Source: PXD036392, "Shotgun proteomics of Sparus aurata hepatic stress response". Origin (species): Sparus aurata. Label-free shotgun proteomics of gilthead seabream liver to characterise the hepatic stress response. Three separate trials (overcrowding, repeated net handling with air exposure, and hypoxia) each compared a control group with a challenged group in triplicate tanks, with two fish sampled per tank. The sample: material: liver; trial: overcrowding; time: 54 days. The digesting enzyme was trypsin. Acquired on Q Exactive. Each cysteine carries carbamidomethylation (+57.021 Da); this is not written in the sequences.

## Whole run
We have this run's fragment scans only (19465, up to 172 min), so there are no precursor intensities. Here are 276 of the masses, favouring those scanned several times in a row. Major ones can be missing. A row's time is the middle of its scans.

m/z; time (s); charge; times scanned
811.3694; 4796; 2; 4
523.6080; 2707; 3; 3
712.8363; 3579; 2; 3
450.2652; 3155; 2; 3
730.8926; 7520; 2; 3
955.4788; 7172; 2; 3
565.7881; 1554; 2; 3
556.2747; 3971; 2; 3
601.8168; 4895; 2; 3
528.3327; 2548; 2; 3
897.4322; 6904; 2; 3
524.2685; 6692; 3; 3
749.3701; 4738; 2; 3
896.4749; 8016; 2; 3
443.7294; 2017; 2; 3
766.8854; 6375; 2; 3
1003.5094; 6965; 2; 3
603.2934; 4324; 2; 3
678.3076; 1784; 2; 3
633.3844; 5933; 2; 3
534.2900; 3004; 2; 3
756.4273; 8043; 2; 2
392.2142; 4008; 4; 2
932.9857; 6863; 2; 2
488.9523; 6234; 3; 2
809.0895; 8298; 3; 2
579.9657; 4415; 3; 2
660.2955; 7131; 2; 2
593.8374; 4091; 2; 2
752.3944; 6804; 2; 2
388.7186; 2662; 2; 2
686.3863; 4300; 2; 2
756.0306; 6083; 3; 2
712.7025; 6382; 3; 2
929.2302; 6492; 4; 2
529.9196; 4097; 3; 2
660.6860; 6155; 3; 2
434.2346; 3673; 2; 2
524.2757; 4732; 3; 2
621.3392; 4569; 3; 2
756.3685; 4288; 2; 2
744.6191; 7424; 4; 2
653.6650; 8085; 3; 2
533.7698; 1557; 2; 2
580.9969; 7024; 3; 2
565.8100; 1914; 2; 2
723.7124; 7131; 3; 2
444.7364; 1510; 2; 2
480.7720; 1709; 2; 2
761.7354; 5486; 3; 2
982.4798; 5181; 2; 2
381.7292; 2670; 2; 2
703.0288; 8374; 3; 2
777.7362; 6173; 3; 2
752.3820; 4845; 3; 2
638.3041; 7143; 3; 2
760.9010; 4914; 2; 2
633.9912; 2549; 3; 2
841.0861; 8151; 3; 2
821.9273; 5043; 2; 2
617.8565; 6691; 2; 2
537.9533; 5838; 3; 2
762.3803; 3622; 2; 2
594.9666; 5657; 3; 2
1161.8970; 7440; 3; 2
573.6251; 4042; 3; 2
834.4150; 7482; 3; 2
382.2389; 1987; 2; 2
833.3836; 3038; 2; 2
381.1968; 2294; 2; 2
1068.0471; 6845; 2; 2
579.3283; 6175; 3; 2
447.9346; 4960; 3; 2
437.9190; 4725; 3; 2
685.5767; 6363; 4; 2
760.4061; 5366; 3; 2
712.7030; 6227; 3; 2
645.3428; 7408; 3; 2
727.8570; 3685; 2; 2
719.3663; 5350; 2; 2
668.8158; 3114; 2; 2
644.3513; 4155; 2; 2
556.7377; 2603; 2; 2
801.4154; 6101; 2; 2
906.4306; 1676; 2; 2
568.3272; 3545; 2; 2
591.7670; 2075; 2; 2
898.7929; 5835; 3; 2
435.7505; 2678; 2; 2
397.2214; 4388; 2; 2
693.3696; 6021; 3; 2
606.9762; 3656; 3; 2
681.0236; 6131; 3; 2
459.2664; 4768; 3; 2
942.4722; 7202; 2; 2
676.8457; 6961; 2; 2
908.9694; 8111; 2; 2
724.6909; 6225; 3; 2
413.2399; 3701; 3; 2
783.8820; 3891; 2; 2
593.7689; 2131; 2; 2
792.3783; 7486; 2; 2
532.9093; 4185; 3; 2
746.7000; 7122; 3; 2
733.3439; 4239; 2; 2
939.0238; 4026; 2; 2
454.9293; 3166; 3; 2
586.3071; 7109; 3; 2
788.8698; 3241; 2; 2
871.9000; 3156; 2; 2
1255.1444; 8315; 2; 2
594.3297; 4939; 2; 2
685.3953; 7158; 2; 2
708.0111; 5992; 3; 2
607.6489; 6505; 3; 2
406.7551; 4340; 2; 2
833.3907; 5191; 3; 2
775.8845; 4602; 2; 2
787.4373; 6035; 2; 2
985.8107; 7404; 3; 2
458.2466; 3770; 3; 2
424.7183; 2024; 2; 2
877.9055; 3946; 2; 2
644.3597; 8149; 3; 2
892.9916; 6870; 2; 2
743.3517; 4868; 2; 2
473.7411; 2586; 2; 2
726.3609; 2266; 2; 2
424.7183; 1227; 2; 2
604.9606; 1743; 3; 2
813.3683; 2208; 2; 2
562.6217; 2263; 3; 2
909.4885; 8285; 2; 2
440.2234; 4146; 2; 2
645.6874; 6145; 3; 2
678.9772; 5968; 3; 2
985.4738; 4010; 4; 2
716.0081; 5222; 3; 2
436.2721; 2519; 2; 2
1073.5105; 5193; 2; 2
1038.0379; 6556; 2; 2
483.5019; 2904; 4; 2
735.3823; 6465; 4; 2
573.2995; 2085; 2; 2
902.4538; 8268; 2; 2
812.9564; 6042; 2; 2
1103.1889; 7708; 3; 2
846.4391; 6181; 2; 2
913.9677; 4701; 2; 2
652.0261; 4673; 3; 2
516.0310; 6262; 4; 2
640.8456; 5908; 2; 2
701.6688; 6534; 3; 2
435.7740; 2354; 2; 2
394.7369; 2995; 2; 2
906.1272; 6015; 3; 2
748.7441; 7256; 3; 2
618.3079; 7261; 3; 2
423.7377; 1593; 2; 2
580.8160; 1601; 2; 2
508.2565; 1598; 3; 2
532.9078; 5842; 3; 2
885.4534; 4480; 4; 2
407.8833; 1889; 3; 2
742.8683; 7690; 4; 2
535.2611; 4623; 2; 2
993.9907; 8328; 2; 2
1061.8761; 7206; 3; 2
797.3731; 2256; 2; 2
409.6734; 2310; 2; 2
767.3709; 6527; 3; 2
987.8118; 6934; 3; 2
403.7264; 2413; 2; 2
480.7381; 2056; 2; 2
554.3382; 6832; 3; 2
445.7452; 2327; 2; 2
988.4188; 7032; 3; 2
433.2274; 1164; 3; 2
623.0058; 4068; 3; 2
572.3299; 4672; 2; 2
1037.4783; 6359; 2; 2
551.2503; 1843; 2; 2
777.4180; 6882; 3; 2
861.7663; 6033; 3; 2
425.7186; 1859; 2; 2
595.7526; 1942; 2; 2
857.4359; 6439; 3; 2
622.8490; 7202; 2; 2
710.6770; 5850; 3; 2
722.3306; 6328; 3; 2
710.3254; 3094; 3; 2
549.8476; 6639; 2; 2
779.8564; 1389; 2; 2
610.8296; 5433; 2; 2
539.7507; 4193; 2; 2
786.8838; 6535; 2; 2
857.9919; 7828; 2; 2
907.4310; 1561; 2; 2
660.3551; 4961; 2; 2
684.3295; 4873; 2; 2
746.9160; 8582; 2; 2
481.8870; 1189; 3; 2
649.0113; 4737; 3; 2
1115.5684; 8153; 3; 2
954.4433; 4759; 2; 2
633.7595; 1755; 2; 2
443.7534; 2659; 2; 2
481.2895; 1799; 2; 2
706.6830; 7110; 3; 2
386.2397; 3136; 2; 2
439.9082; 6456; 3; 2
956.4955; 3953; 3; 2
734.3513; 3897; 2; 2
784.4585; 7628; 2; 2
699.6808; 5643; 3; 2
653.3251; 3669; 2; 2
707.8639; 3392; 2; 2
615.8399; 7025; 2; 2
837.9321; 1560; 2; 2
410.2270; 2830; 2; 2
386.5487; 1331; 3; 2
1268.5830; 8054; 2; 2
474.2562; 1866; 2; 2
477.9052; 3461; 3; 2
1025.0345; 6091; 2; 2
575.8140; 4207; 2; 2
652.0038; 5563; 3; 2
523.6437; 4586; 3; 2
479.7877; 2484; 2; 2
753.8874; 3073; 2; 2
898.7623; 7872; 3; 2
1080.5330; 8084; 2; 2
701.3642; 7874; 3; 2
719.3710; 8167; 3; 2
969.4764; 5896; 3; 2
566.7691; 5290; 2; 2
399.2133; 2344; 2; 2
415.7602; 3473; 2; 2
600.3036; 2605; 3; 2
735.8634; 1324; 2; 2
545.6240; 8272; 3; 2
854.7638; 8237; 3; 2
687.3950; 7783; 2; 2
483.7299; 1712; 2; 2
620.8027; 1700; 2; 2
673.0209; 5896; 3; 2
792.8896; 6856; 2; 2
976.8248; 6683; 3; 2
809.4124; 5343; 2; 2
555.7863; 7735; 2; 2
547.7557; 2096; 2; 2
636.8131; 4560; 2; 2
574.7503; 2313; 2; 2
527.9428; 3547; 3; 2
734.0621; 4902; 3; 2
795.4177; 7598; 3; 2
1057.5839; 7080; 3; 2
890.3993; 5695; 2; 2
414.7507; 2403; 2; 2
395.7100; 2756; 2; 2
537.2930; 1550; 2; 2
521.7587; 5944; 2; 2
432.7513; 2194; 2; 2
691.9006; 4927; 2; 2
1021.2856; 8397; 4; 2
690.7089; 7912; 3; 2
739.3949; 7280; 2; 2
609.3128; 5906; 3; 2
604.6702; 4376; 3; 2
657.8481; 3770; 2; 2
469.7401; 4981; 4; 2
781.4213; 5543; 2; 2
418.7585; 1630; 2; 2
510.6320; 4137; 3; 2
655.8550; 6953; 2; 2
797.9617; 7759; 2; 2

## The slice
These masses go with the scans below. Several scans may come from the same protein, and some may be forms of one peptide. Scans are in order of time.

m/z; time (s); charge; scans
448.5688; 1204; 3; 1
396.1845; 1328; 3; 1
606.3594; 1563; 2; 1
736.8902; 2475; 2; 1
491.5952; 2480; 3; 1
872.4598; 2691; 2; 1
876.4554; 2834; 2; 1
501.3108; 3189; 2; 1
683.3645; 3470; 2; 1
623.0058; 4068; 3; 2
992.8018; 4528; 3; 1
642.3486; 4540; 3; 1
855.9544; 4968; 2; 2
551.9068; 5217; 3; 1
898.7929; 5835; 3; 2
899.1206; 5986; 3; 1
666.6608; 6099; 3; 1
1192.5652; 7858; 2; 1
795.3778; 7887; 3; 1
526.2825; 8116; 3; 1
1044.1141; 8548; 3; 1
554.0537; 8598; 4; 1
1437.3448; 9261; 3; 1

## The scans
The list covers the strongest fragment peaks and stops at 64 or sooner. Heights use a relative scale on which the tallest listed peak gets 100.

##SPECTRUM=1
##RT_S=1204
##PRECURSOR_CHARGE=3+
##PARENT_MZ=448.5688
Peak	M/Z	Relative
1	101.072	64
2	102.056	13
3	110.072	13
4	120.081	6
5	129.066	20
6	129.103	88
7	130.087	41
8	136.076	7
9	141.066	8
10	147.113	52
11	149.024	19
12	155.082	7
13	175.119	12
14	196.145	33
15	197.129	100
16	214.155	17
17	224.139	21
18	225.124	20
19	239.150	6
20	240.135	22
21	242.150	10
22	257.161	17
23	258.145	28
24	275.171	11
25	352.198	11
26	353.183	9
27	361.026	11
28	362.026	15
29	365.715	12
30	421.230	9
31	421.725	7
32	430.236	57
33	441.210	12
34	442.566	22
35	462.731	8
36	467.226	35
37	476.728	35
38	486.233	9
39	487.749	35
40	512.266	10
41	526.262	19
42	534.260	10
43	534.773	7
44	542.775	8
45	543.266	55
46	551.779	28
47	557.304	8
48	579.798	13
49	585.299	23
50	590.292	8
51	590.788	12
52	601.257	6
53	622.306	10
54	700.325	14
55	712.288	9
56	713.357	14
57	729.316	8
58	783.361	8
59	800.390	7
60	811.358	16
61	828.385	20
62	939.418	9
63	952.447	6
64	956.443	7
Candidate: QLQDEREAVQK
How sure: firm
Not ruled out: none close
Annotation:
m/z 147.113: y1
m/z 275.171: y2
m/z 365.715: y6++
m/z 430.236: y7++
m/z 487.749: y8++
m/z 551.779: y9++
m/z 242.150: b2
m/z 129.103: y1-H2O
m/z 130.087: y1-NH3
m/z 257.161: y2-H2O
m/z 258.145: y2-NH3
m/z 421.230: y7-H2O++
m/z 421.725: y7-NH3++
m/z 542.775: y9-H2O++
m/z 543.266: y9-NH3++
m/z 224.139: b2-H2O
m/z 225.124: b2-NH3
m/z 352.198: b3-H2O
m/z 353.183: b3-NH3
m/z 467.226: b4-H2O
m/z 441.210: b7-H2O++
m/z 952.447: b8-H2O
m/z 476.728: b8-H2O++
m/z 526.262: b9-H2O++
m/z 590.292: b10-H2O++
m/z 590.788: b10-NH3++
m/z 101.072: a1
m/z 214.155: a2
m/z 442.566: precursor-H2O+++
m/z 486.233: internal-EREA
m/z 102.056: Imm-E

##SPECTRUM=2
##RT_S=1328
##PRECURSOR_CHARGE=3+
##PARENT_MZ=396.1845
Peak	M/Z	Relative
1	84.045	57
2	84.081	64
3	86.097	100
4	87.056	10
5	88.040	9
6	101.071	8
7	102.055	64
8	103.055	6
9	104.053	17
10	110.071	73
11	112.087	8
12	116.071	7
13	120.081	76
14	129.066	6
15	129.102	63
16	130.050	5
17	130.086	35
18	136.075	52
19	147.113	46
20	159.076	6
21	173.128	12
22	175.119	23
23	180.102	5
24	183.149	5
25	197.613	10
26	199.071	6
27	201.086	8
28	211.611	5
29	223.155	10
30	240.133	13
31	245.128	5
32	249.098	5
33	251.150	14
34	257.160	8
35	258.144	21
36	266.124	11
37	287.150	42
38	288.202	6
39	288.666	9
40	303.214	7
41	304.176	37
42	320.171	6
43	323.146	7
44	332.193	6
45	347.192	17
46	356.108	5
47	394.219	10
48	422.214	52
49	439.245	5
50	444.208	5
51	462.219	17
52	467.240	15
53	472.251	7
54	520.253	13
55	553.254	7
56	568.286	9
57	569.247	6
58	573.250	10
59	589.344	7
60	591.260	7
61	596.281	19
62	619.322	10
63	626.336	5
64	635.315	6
Candidate: FRYEEDAEK
How sure: firm
Not ruled out: none close
Annotation:
m/z 147.113: y1
m/z 347.192: y3
m/z 462.219: y4
m/z 591.260: y5
m/z 304.176: b2
m/z 467.240: b3
m/z 596.281: b4
m/z 129.102: y1-H2O
m/z 130.086: y1-NH3
m/z 258.144: y2-H2O
m/z 444.208: y4-H2O
m/z 573.250: y5-H2O
m/z 287.150: b2-NH3
m/z 439.245: a3
m/z 568.286: a4
m/z 84.045: Imm-E-H2O
m/z 84.081: Imm-K-NH3
m/z 88.040: Imm-D
m/z 102.055: Imm-E
m/z 112.087: Imm-R-NH3
m/z 120.081: Imm-F
m/z 136.075: Imm-Y

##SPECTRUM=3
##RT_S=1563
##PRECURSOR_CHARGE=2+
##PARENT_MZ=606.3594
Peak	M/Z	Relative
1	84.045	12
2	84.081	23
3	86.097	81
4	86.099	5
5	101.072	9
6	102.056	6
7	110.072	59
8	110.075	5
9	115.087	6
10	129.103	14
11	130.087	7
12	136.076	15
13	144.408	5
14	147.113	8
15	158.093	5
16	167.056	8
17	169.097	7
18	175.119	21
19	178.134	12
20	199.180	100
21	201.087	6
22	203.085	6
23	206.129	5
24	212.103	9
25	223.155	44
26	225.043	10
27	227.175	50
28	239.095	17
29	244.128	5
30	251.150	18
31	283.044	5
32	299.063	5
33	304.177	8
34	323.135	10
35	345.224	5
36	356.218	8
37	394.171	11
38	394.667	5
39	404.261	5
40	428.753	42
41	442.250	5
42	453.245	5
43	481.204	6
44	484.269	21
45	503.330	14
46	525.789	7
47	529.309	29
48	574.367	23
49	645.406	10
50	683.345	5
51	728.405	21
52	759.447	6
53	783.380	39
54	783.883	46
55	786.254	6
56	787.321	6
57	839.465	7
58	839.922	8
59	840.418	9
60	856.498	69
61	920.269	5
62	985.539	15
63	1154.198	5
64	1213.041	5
Candidate: LIEPNAAVTRK
How sure: firm
Not ruled out: none close
Annotation:
m/z 147.113: y1
m/z 404.261: y3
m/z 503.330: y4
m/z 574.367: y5
m/z 645.406: y6
m/z 759.447: y7
m/z 856.498: y8
m/z 428.753: y8++
m/z 985.539: y9
m/z 227.175: b2
m/z 356.218: b3
m/z 129.103: y1-H2O
m/z 130.087: y1-NH3
m/z 484.269: y9-H2O++
m/z 199.180: a2
m/z 212.103: internal-PN
m/z 453.245: internal-PNAAV
m/z 84.045: Imm-E-H2O
m/z 84.081: Imm-K-NH3
m/z 86.097: Imm-L/I
m/z 102.056: Imm-E

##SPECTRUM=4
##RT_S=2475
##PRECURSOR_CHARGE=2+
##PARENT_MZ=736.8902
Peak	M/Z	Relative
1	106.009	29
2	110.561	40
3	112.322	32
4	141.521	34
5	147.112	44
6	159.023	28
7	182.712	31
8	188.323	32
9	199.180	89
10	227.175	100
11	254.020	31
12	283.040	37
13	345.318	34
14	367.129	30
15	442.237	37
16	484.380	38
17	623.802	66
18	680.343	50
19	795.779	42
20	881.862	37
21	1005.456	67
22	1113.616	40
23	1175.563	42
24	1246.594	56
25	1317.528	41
Candidate: LLAGLEADRADGSGK
How sure: good
Not ruled out: none close
Annotation:
m/z 147.112: y1
m/z 1005.456: y10
m/z 1175.563: y12
m/z 1246.594: y13
m/z 623.802: y13++
m/z 680.343: y14++
m/z 227.175: b2
m/z 199.180: a2

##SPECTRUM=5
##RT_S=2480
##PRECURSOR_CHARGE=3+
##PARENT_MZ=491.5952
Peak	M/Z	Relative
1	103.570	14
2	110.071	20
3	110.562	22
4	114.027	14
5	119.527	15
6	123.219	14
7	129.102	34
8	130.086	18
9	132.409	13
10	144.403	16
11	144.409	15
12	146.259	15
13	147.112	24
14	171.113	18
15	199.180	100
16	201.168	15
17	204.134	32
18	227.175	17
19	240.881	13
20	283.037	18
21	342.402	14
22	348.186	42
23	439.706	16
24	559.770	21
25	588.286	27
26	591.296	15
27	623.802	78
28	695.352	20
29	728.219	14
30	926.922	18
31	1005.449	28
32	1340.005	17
Same neutral mass as scan 4, at another charge and at about the same time. The peaks in common include that scan's b2, y1, y10 and y13++.
Candidate: LLAGLEADRADGSGK
How sure: firm
Not ruled out: none close
Annotation:
m/z 147.112: y1
m/z 204.134: y2
m/z 348.186: y4
m/z 1005.449: y10
m/z 559.770: y11++
m/z 588.286: y12++
m/z 623.802: y13++
m/z 227.175: b2
m/z 129.102: y1-H2O
m/z 130.086: y1-NH3
m/z 199.180: a2
m/z 171.113: internal-GL

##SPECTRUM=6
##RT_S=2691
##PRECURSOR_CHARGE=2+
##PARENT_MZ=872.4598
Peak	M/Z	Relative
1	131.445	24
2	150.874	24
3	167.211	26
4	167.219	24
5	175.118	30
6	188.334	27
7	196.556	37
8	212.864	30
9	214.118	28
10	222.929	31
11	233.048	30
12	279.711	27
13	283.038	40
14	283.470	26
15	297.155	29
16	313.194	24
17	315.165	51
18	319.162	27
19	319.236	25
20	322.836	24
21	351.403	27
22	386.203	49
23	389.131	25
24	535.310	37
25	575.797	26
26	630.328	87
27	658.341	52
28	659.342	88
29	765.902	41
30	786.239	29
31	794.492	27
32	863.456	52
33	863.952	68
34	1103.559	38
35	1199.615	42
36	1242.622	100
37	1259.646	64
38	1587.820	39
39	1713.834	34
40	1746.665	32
Candidate: VNTVAPGPVSGTEGFRR
How sure: good
Not ruled out: none close
Annotation:
m/z 175.118: y1
m/z 535.310: y4
m/z 1259.646: y12
m/z 630.328: y12++
m/z 765.902: y15++
m/z 214.118: b2
m/z 315.165: b3
m/z 1242.622: y12-NH3
m/z 297.155: b3-H2O
m/z 863.456: precursor-H2O++
m/z 863.952: precursor-NH3++
m/z 386.203: internal-NTVA

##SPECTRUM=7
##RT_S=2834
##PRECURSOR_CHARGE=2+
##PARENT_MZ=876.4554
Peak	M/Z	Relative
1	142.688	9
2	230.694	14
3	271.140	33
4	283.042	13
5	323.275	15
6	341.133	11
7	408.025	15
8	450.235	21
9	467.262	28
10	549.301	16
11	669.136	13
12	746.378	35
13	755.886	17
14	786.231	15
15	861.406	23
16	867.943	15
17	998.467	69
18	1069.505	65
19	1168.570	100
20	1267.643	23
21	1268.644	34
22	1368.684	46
Candidate: VGNLTVVAHDNENLTR
How sure: firm
Not ruled out: none close
Annotation:
m/z 746.378: y6
m/z 861.406: y7
m/z 998.467: y8
m/z 1069.505: y9
m/z 1168.570: y10
m/z 1267.643: y11
m/z 1368.684: y12
m/z 271.140: b3
m/z 467.262: b5-H2O
m/z 867.943: precursor-NH3++
m/z 1268.644: y11 isotope

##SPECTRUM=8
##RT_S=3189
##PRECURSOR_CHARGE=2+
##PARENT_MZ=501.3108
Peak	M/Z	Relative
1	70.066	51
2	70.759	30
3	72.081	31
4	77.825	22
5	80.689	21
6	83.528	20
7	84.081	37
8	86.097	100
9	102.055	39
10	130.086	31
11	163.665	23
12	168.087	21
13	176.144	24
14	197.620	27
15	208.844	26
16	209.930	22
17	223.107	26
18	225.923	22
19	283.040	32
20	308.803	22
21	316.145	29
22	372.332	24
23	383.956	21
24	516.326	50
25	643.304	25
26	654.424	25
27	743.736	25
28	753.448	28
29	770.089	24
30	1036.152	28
Candidate: TVFLLGVPR
How sure: tentative
Not ruled out: none close
Annotation:
m/z 654.424: y6
m/z 70.066: Imm-P
m/z 72.081: Imm-V
m/z 86.097: Imm-L/I

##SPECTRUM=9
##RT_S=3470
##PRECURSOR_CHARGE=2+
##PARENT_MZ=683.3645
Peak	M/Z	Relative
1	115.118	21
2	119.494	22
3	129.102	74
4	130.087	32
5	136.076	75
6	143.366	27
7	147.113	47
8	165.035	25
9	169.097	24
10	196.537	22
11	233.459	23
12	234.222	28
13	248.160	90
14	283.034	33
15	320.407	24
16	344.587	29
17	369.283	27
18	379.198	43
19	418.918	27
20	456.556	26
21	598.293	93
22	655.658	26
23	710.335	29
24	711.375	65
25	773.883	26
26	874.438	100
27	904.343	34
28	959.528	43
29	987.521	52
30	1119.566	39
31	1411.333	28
Candidate: SRAPADLYLMTK
How sure: firm
Not ruled out: none close
Annotation:
m/z 147.113: y1
m/z 248.160: y2
m/z 379.198: y3
m/z 598.293: b6
m/z 711.375: b7
m/z 874.438: b8
m/z 987.521: b9
m/z 129.102: y1-H2O
m/z 130.087: y1-NH3
m/z 959.528: a9
m/z 169.097: internal-AP
m/z 136.076: Imm-Y

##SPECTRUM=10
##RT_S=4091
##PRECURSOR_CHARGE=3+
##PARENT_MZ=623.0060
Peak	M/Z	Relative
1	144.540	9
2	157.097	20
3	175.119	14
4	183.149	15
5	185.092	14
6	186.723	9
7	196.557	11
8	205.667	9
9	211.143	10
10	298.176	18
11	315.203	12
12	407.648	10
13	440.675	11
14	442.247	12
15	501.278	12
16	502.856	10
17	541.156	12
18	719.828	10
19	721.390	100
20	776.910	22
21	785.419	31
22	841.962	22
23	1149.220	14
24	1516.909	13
Candidate: SPLQPLTEAETQQLRR
How sure: good
Not ruled out: none close
Annotation:
m/z 175.119: y1
m/z 501.278: y8++
m/z 721.390: y12++
m/z 785.419: y13++
m/z 841.962: y14++
m/z 185.092: b2
m/z 298.176: b3
m/z 776.910: y13-NH3++
m/z 157.097: a2
m/z 183.149: internal-PL-CO
m/z 211.143: internal-PL

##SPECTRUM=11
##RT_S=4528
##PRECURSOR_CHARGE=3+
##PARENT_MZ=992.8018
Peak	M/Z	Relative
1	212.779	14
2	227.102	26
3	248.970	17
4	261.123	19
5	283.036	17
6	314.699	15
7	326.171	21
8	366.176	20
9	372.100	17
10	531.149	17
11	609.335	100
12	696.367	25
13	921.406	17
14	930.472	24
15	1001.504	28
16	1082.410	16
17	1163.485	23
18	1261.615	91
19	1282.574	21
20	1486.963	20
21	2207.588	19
Candidate: EKPYTADQDDPEVVQPYAAYSPPGNPK
How sure: tentative
Not ruled out: none close
Annotation:
m/z 609.335: y6
m/z 696.367: y7
m/z 930.472: y9
m/z 1001.504: y10
m/z 1261.615: y12
m/z 1163.485: b10
m/z 227.102: internal-PE
m/z 261.123: internal-PY
m/z 326.171: internal-PEV
m/z 366.176: internal-PPGN

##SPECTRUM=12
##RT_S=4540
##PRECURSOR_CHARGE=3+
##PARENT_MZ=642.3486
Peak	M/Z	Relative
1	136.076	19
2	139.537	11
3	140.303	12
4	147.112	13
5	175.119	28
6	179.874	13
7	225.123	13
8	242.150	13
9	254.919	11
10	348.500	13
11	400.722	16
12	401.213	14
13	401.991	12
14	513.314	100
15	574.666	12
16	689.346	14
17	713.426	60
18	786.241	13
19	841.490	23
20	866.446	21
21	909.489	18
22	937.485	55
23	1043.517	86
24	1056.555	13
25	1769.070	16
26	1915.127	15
Candidate: LGGPRGEAAGAFQSIPLQR
How sure: good
Not ruled out: none close
Annotation:
m/z 175.119: y1
m/z 513.314: y4
m/z 713.426: y6
m/z 841.490: y7
m/z 866.446: b10
m/z 937.485: b11
m/z 909.489: a11
m/z 242.150: internal-LQ

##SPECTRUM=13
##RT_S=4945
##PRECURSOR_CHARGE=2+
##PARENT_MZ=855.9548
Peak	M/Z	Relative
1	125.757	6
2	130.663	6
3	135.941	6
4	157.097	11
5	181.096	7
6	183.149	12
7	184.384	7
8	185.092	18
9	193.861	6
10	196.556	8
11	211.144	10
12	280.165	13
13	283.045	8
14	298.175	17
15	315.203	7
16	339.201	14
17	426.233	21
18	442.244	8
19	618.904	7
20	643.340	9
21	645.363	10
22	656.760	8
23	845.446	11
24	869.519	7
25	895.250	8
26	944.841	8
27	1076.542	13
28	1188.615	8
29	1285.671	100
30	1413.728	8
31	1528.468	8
Relative to scan 10, the neutral mass is about 156.10 Da lighter. The peaks in common include scan 10's b2 and b3. Moved by the same mass, divided by the ion's charge: scan 10's y12++ to 643.340 (y11++ here).
Candidate: SPLQPLTEAETQQLR
How sure: good
Not ruled out: none close
Annotation:
m/z 645.363: y5
m/z 845.446: y7
m/z 1188.615: y10
m/z 1285.671: y11
m/z 643.340: y11++
m/z 1413.728: y12
m/z 185.092: b2
m/z 298.175: b3
m/z 426.233: b4
m/z 280.165: b3-H2O
m/z 157.097: a2
m/z 183.149: internal-PL-CO
m/z 211.144: internal-PL
m/z 339.201: internal-PLQ

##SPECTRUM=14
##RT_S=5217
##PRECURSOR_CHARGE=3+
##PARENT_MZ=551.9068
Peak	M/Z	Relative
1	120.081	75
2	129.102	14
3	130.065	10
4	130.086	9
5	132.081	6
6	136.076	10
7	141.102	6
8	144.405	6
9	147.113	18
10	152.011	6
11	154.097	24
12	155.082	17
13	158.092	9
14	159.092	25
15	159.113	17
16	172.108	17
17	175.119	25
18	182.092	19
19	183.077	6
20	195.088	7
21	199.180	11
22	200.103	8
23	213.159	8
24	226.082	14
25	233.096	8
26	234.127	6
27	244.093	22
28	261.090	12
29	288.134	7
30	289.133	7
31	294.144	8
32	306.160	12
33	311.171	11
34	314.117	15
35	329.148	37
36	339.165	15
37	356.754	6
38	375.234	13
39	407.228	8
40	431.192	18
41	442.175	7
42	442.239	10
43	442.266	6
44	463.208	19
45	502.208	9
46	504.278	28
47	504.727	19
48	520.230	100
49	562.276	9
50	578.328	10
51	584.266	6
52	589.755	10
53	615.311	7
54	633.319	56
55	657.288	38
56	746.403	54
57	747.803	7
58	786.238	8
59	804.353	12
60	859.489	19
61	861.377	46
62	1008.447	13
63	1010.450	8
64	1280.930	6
Candidate: QAMEWFGFHGGACR
How sure: firm
Not ruled out: none close
Annotation:
m/z 175.119: y1
m/z 463.208: y4
m/z 520.230: y5
m/z 657.288: y6
m/z 329.148: y6++
m/z 804.353: y7
m/z 861.377: y8
m/z 431.192: y8++
m/z 1008.447: y9
m/z 504.727: y9++
m/z 200.103: b2
m/z 158.092: y1-NH3
m/z 182.092: b2-H2O
m/z 183.077: b2-NH3
m/z 314.117: b3-NH3
m/z 442.175: b4-H2O
m/z 172.108: a2
m/z 195.088: internal-HG
m/z 233.096: internal-ME-CO
m/z 261.090: internal-ME
m/z 120.081: Imm-F
m/z 159.092: Imm-W

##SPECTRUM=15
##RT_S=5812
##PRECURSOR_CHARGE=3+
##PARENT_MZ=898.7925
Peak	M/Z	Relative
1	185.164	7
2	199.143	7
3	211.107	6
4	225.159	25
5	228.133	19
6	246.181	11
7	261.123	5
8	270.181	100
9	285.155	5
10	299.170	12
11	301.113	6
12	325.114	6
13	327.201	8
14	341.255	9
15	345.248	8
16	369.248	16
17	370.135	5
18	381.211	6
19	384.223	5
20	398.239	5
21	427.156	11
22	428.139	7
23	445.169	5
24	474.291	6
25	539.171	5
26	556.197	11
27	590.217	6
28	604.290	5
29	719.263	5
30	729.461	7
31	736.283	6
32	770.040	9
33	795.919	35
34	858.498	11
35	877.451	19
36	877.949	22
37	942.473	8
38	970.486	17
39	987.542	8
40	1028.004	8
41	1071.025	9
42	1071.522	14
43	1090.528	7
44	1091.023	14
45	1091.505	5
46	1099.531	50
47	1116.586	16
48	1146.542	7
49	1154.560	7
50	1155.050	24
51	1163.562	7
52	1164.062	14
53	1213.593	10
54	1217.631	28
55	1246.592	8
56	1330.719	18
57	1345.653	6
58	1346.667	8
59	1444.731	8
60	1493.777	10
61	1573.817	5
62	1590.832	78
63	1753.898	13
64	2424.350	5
Candidate: GLVVQGSNGEYPYLTEEERVEVVK
How sure: firm
Not ruled out: none close
Annotation:
m/z 246.181: y2
m/z 345.248: y3
m/z 474.291: y4
m/z 729.461: y6
m/z 858.498: y7
m/z 987.542: y8
m/z 1116.586: y9
m/z 1217.631: y10
m/z 1330.719: y11
m/z 1493.777: y12
m/z 1590.832: y13
m/z 795.919: y13++
m/z 1753.898: y14
m/z 877.451: y14++
m/z 970.486: y16++
m/z 1071.025: y18++
m/z 1099.531: y19++
m/z 1163.562: y20++
m/z 270.181: b3
m/z 369.248: b4
m/z 1573.817: y13-NH3
m/z 1090.528: y19-H2O++
m/z 1091.023: y19-NH3++
m/z 1154.560: y20-H2O++
m/z 1155.050: y20-NH3++
m/z 341.255: a4
m/z 199.143: internal-VV
m/z 228.133: internal-VQ
m/z 261.123: internal-YP
m/z 285.155: internal-VQG
m/z 301.113: internal-NGE
m/z 327.201: internal-VVQ
m/z 384.223: internal-VVQG
m/z 877.949: y14++ isotope
m/z 1071.522: y18++ isotope
m/z 1164.062: y20++ isotope

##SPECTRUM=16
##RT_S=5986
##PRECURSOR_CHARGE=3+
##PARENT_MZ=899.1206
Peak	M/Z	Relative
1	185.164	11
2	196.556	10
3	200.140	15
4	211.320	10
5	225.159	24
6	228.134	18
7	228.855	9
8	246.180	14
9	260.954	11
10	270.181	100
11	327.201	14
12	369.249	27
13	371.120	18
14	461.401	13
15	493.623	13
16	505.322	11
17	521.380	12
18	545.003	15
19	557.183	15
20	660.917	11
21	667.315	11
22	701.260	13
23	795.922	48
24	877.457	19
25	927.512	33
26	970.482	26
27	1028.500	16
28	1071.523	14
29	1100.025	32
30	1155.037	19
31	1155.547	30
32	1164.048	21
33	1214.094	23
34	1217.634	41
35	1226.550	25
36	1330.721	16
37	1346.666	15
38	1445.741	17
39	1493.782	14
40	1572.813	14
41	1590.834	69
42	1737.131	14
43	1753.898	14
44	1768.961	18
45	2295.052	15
Relative to scan 15, this peptide measures about 0.98 Da heavier. Shared peaks include that scan's y10, y11, y12, y13, y13++, y14, y14++ and y16++. Moved by the same mass, divided by the ion's charge: that scan's y18++ to 1071.523, y19++ to 1100.025, y20++ to 1164.048.
Candidate: GLVVQGSN(deam)GEYPYLTEEERVEVVK
How sure: good
Not ruled out: none close
Annotation:
m/z 246.180: y2
m/z 1217.634: y10
m/z 1330.721: y11
m/z 1493.782: y12
m/z 1590.834: y13
m/z 795.922: y13++
m/z 1753.898: y14
m/z 877.457: y14++
m/z 970.482: y16++
m/z 1071.523: y18++
m/z 1100.025: y19++
m/z 1164.048: y20++
m/z 270.181: b3
m/z 369.249: b4
m/z 1572.813: y13-H2O
m/z 1155.547: y20-NH3++
m/z 200.140: internal-VQ-CO
m/z 228.134: internal-VQ
m/z 327.201: internal-VVQ

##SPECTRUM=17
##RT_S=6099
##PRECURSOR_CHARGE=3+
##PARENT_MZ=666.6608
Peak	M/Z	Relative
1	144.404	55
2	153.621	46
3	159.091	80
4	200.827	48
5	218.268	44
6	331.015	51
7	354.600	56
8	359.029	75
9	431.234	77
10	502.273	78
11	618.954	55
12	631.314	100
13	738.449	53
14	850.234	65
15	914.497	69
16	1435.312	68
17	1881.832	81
Candidate: SEHAVSSAWEGLLEAGQAR
How sure: tentative
Not ruled out: none close
Annotation:
m/z 431.234: y4
m/z 502.273: y5
m/z 631.314: y6
m/z 914.497: y9
m/z 159.091: Imm-W

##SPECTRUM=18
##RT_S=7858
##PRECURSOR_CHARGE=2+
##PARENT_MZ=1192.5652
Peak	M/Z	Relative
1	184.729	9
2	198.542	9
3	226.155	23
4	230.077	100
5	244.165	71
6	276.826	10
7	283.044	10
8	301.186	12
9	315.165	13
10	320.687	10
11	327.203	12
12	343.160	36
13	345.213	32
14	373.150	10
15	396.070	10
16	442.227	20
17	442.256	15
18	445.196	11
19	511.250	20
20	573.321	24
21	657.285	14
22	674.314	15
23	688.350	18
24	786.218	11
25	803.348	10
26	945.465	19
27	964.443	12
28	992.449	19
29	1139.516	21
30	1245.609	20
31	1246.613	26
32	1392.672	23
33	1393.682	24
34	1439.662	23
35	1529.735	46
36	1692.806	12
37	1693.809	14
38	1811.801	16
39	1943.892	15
Candidate: DNIVSYYHFSNVWADVETPK
How sure: firm
Not ruled out: none close
Annotation:
m/z 244.165: y2
m/z 345.213: y3
m/z 573.321: y5
m/z 688.350: y6
m/z 945.465: y8
m/z 1245.609: y11
m/z 1392.672: y12
m/z 1529.735: y13
m/z 1692.806: y14
m/z 230.077: b2
m/z 343.160: b3
m/z 442.227: b4
m/z 992.449: b8
m/z 1139.516: b9
m/z 1439.662: b12
m/z 1811.801: b15
m/z 226.155: y2-H2O
m/z 327.203: y3-H2O
m/z 511.250: b5-H2O
m/z 674.314: b6-H2O
m/z 315.165: a3
m/z 373.150: internal-WAD
m/z 1246.613: y11 isotope
m/z 1393.682: y12 isotope
m/z 1693.809: y14 isotope

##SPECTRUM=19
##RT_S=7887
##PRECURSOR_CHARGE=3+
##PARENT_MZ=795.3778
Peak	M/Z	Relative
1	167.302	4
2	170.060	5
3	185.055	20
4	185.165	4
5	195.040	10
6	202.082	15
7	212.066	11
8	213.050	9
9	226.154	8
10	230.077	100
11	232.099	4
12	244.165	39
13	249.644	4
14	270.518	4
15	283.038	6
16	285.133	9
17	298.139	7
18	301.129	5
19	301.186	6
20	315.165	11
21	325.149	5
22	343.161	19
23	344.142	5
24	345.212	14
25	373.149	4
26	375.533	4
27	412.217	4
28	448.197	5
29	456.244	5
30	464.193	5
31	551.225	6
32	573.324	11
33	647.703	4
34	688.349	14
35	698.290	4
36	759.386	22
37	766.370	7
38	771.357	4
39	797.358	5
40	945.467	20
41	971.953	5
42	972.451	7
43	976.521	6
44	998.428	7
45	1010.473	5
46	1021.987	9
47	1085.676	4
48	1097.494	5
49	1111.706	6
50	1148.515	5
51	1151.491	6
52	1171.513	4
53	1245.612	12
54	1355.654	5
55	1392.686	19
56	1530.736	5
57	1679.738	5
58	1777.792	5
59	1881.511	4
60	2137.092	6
The same neutral mass as scan 18, in a different charge state and at about the same time. Shared peaks include that scan's b3, y2, y3, y5, y6, y8, y11 and y12.
Candidate: DNIVSYYHFSNVWADVETPK
How sure: firm
Not ruled out: none close
Annotation:
m/z 244.165: y2
m/z 345.212: y3
m/z 573.324: y5
m/z 688.349: y6
m/z 759.386: y7
m/z 945.467: y8
m/z 1245.612: y11
m/z 1392.686: y12
m/z 971.953: y16++
m/z 230.077: b2
m/z 343.161: b3
m/z 226.154: y2-H2O
m/z 456.244: y4-H2O
m/z 212.066: b2-H2O
m/z 213.050: b2-NH3
m/z 325.149: b3-H2O
m/z 1679.738: b14-NH3
m/z 202.082: a2
m/z 315.165: a3
m/z 285.133: internal-HF
m/z 301.129: internal-YH
m/z 344.142: internal-DVE
m/z 373.149: internal-WAD
m/z 448.197: internal-YHF
m/z 464.193: internal-YYH
m/z 551.225: internal-SYYH
m/z 972.451: y16++ isotope

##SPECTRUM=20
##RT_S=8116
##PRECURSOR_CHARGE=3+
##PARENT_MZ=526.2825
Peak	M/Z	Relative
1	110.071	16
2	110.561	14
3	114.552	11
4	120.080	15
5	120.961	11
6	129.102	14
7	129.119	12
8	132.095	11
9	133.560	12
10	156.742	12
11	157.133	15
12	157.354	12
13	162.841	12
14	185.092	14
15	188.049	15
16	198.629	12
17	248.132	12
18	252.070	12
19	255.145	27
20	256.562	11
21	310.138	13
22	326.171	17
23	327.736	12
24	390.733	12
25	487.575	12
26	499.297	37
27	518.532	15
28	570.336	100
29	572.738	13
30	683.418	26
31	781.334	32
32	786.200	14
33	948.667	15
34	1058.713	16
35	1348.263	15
Candidate: DPPDIENILALNPR
How sure: good
Not ruled out: none close
Annotation:
m/z 499.297: y4
m/z 570.336: y5
m/z 683.418: y6
m/z 310.138: b3
m/z 781.334: b7
m/z 255.145: y2-NH3
m/z 185.092: a2
m/z 326.171: internal-PDI

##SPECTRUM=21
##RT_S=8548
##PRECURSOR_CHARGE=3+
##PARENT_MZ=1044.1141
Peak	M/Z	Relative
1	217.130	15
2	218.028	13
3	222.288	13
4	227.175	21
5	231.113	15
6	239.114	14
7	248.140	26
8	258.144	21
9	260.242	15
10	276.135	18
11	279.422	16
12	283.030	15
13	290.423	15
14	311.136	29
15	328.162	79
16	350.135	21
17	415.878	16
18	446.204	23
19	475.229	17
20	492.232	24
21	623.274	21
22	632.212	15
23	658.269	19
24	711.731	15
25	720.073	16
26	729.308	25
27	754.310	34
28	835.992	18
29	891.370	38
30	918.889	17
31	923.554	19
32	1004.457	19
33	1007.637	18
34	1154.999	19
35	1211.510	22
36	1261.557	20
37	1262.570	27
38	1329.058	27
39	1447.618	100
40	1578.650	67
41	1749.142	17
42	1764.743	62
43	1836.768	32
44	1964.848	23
Candidate: AQQFYADAAEAEAWMGEQELHMMSEEK
How sure: firm
Not ruled out: none close
Annotation:
m/z 492.232: y4
m/z 623.274: y5
m/z 754.310: y6
m/z 891.370: y7
m/z 1004.457: y8
m/z 1261.557: y10
m/z 1447.618: y12
m/z 1578.650: y13
m/z 1764.743: y14
m/z 1964.848: y16
m/z 1211.510: y21++
m/z 328.162: b3
m/z 475.229: b4
m/z 258.144: y2-H2O
m/z 311.136: b3-NH3
m/z 248.140: internal-QF-CO
m/z 276.135: internal-QF
m/z 350.135: internal-YAD
m/z 1262.570: y10 isotope

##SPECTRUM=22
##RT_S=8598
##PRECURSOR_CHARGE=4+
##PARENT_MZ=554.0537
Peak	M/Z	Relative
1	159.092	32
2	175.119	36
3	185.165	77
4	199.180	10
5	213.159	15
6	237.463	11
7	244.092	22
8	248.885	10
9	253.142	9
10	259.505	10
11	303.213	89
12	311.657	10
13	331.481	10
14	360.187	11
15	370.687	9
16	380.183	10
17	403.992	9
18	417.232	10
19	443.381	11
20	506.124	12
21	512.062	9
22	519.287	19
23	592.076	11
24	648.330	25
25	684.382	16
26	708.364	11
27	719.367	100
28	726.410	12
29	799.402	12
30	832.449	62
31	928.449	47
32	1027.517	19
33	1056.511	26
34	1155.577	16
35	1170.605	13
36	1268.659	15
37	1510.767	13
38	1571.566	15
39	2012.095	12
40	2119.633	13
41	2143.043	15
Candidate: LVELRDLWDQLIAETDKR
How sure: firm
Not ruled out: none close
Annotation:
m/z 175.119: y1
m/z 303.213: y2
m/z 519.287: y4
m/z 648.330: y5
m/z 719.367: y6
m/z 360.187: y6++
m/z 832.449: y7
m/z 213.159: b2
m/z 726.410: b6
m/z 1268.659: b10
m/z 1170.605: y10-H2O
m/z 185.165: a2
m/z 244.092: internal-DQ
m/z 159.092: Imm-W

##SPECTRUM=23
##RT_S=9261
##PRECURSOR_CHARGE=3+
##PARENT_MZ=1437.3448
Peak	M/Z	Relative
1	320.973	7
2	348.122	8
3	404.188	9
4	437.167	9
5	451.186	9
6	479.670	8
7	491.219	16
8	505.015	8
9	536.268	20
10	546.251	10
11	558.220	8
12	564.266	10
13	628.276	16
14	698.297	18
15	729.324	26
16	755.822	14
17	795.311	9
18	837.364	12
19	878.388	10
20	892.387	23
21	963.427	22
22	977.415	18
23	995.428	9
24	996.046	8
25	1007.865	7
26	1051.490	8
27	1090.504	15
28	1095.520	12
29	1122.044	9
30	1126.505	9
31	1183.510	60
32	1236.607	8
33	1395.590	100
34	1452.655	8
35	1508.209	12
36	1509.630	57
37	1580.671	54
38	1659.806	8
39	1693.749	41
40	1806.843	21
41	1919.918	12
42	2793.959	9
Candidate: IATDYGTDASLTSLLNTMDIYMLLLANPDGYAYTHSNDR
How sure: good
Not ruled out: none close
Annotation:
m/z 404.188: y3
m/z 491.219: y4
m/z 628.276: y5
m/z 729.324: y6
m/z 892.387: y7
m/z 963.427: y8
m/z 1183.510: y10
m/z 1395.590: y12
m/z 698.297: y12++
m/z 1509.630: y13
m/z 1580.671: y14
m/z 1693.749: y15
m/z 1806.843: y16
m/z 1919.918: y17
m/z 564.266: b5
m/z 837.364: b8
m/z 995.428: b10
m/z 546.251: b5-H2O
m/z 977.415: b10-H2O
m/z 1090.504: b11-H2O
m/z 536.268: a5
m/z 348.122: internal-TMD
m/z 437.167: internal-TDYG

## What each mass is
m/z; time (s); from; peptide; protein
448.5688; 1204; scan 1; QLQDEREAVQK; SPTBN2
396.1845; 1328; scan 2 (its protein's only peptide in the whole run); FRYEEDAEK; U2AF1 (rests on one peptide)
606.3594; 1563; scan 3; LIEPNAAVTRK; HOGA1
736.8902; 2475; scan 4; LLAGLEADRADGSGK; SEPHS2
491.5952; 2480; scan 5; LLAGLEADRADGSGK; SEPHS2
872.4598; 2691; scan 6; VNTVAPGPVSGTEGFRR; DECR2
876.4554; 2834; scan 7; VGNLTVVAHDNENLTR; GOT1
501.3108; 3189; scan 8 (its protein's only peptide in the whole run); TVFLLGVPR (uncertain); B3GNT9, if the peptide is right (rests on one peptide)
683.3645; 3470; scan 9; SRAPADLYLMTK; ASS1
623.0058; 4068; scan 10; SPLQPLTEAETQQLRR; HOGA1
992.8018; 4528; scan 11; EKPYTADQDDPEVVQPYAAYSPPGNPK (uncertain); NAALADL1, if the peptide is right
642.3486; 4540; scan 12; LGGPRGEAAGAFQSIPLQR; DECR2
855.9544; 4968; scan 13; SPLQPLTEAETQQLR; HOGA1
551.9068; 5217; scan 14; QAMEWFGFHGGACR; HOGA1
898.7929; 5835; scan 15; GLVVQGSNGEYPYLTEEERVEVVK; HOGA1
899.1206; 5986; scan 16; GLVVQGSN(deam)GEYPYLTEEERVEVVK; HOGA1
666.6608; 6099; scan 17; SEHAVSSAWEGLLEAGQAR (uncertain); SPTBN2, if the peptide is right
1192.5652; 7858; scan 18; DNIVSYYHFSNVWADVETPK; Sulfotransferase (A0A671Z0V8)
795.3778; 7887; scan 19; DNIVSYYHFSNVWADVETPK; Sulfotransferase (A0A671Z0V8)
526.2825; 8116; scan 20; DPPDIENILALNPR; DPYD
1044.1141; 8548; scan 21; AQQFYADAAEAEAWMGEQELHMMSEEK; SPTBN2
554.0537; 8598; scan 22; LVELRDLWDQLIAETDKR; SPTBN2
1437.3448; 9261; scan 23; IATDYGTDASLTSLLNTMDIYMLLLANPDGYAYTHSNDR; CPA2

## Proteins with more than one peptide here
- Scans 1, 21 and 22: 3 peptides of Spectrin beta chain (SPTBN2, A0A671YL93). These scans cover residues 33-43, 1552-1569 and 1579-1605 of its 2360 residues. Scan 17 may belong here too.
- Scans 3, 10, 13, 14, 15 and 16: 5 peptides of 4-hydroxy-2-oxoglutarate aldolase, mitochondrial (HOGA1, A0A671WT36). These scans cover residues 72-95, 273-283 and 291-320 of its 328 residues.
- Scans 6 and 12: 2 peptides of Peroxisomal 2,4-dienoyl-CoA reductase [(3E)-enoyl-CoA-producing] (DECR2, A0A671WMU6). These scans cover residues 210-245 of its 301 residues.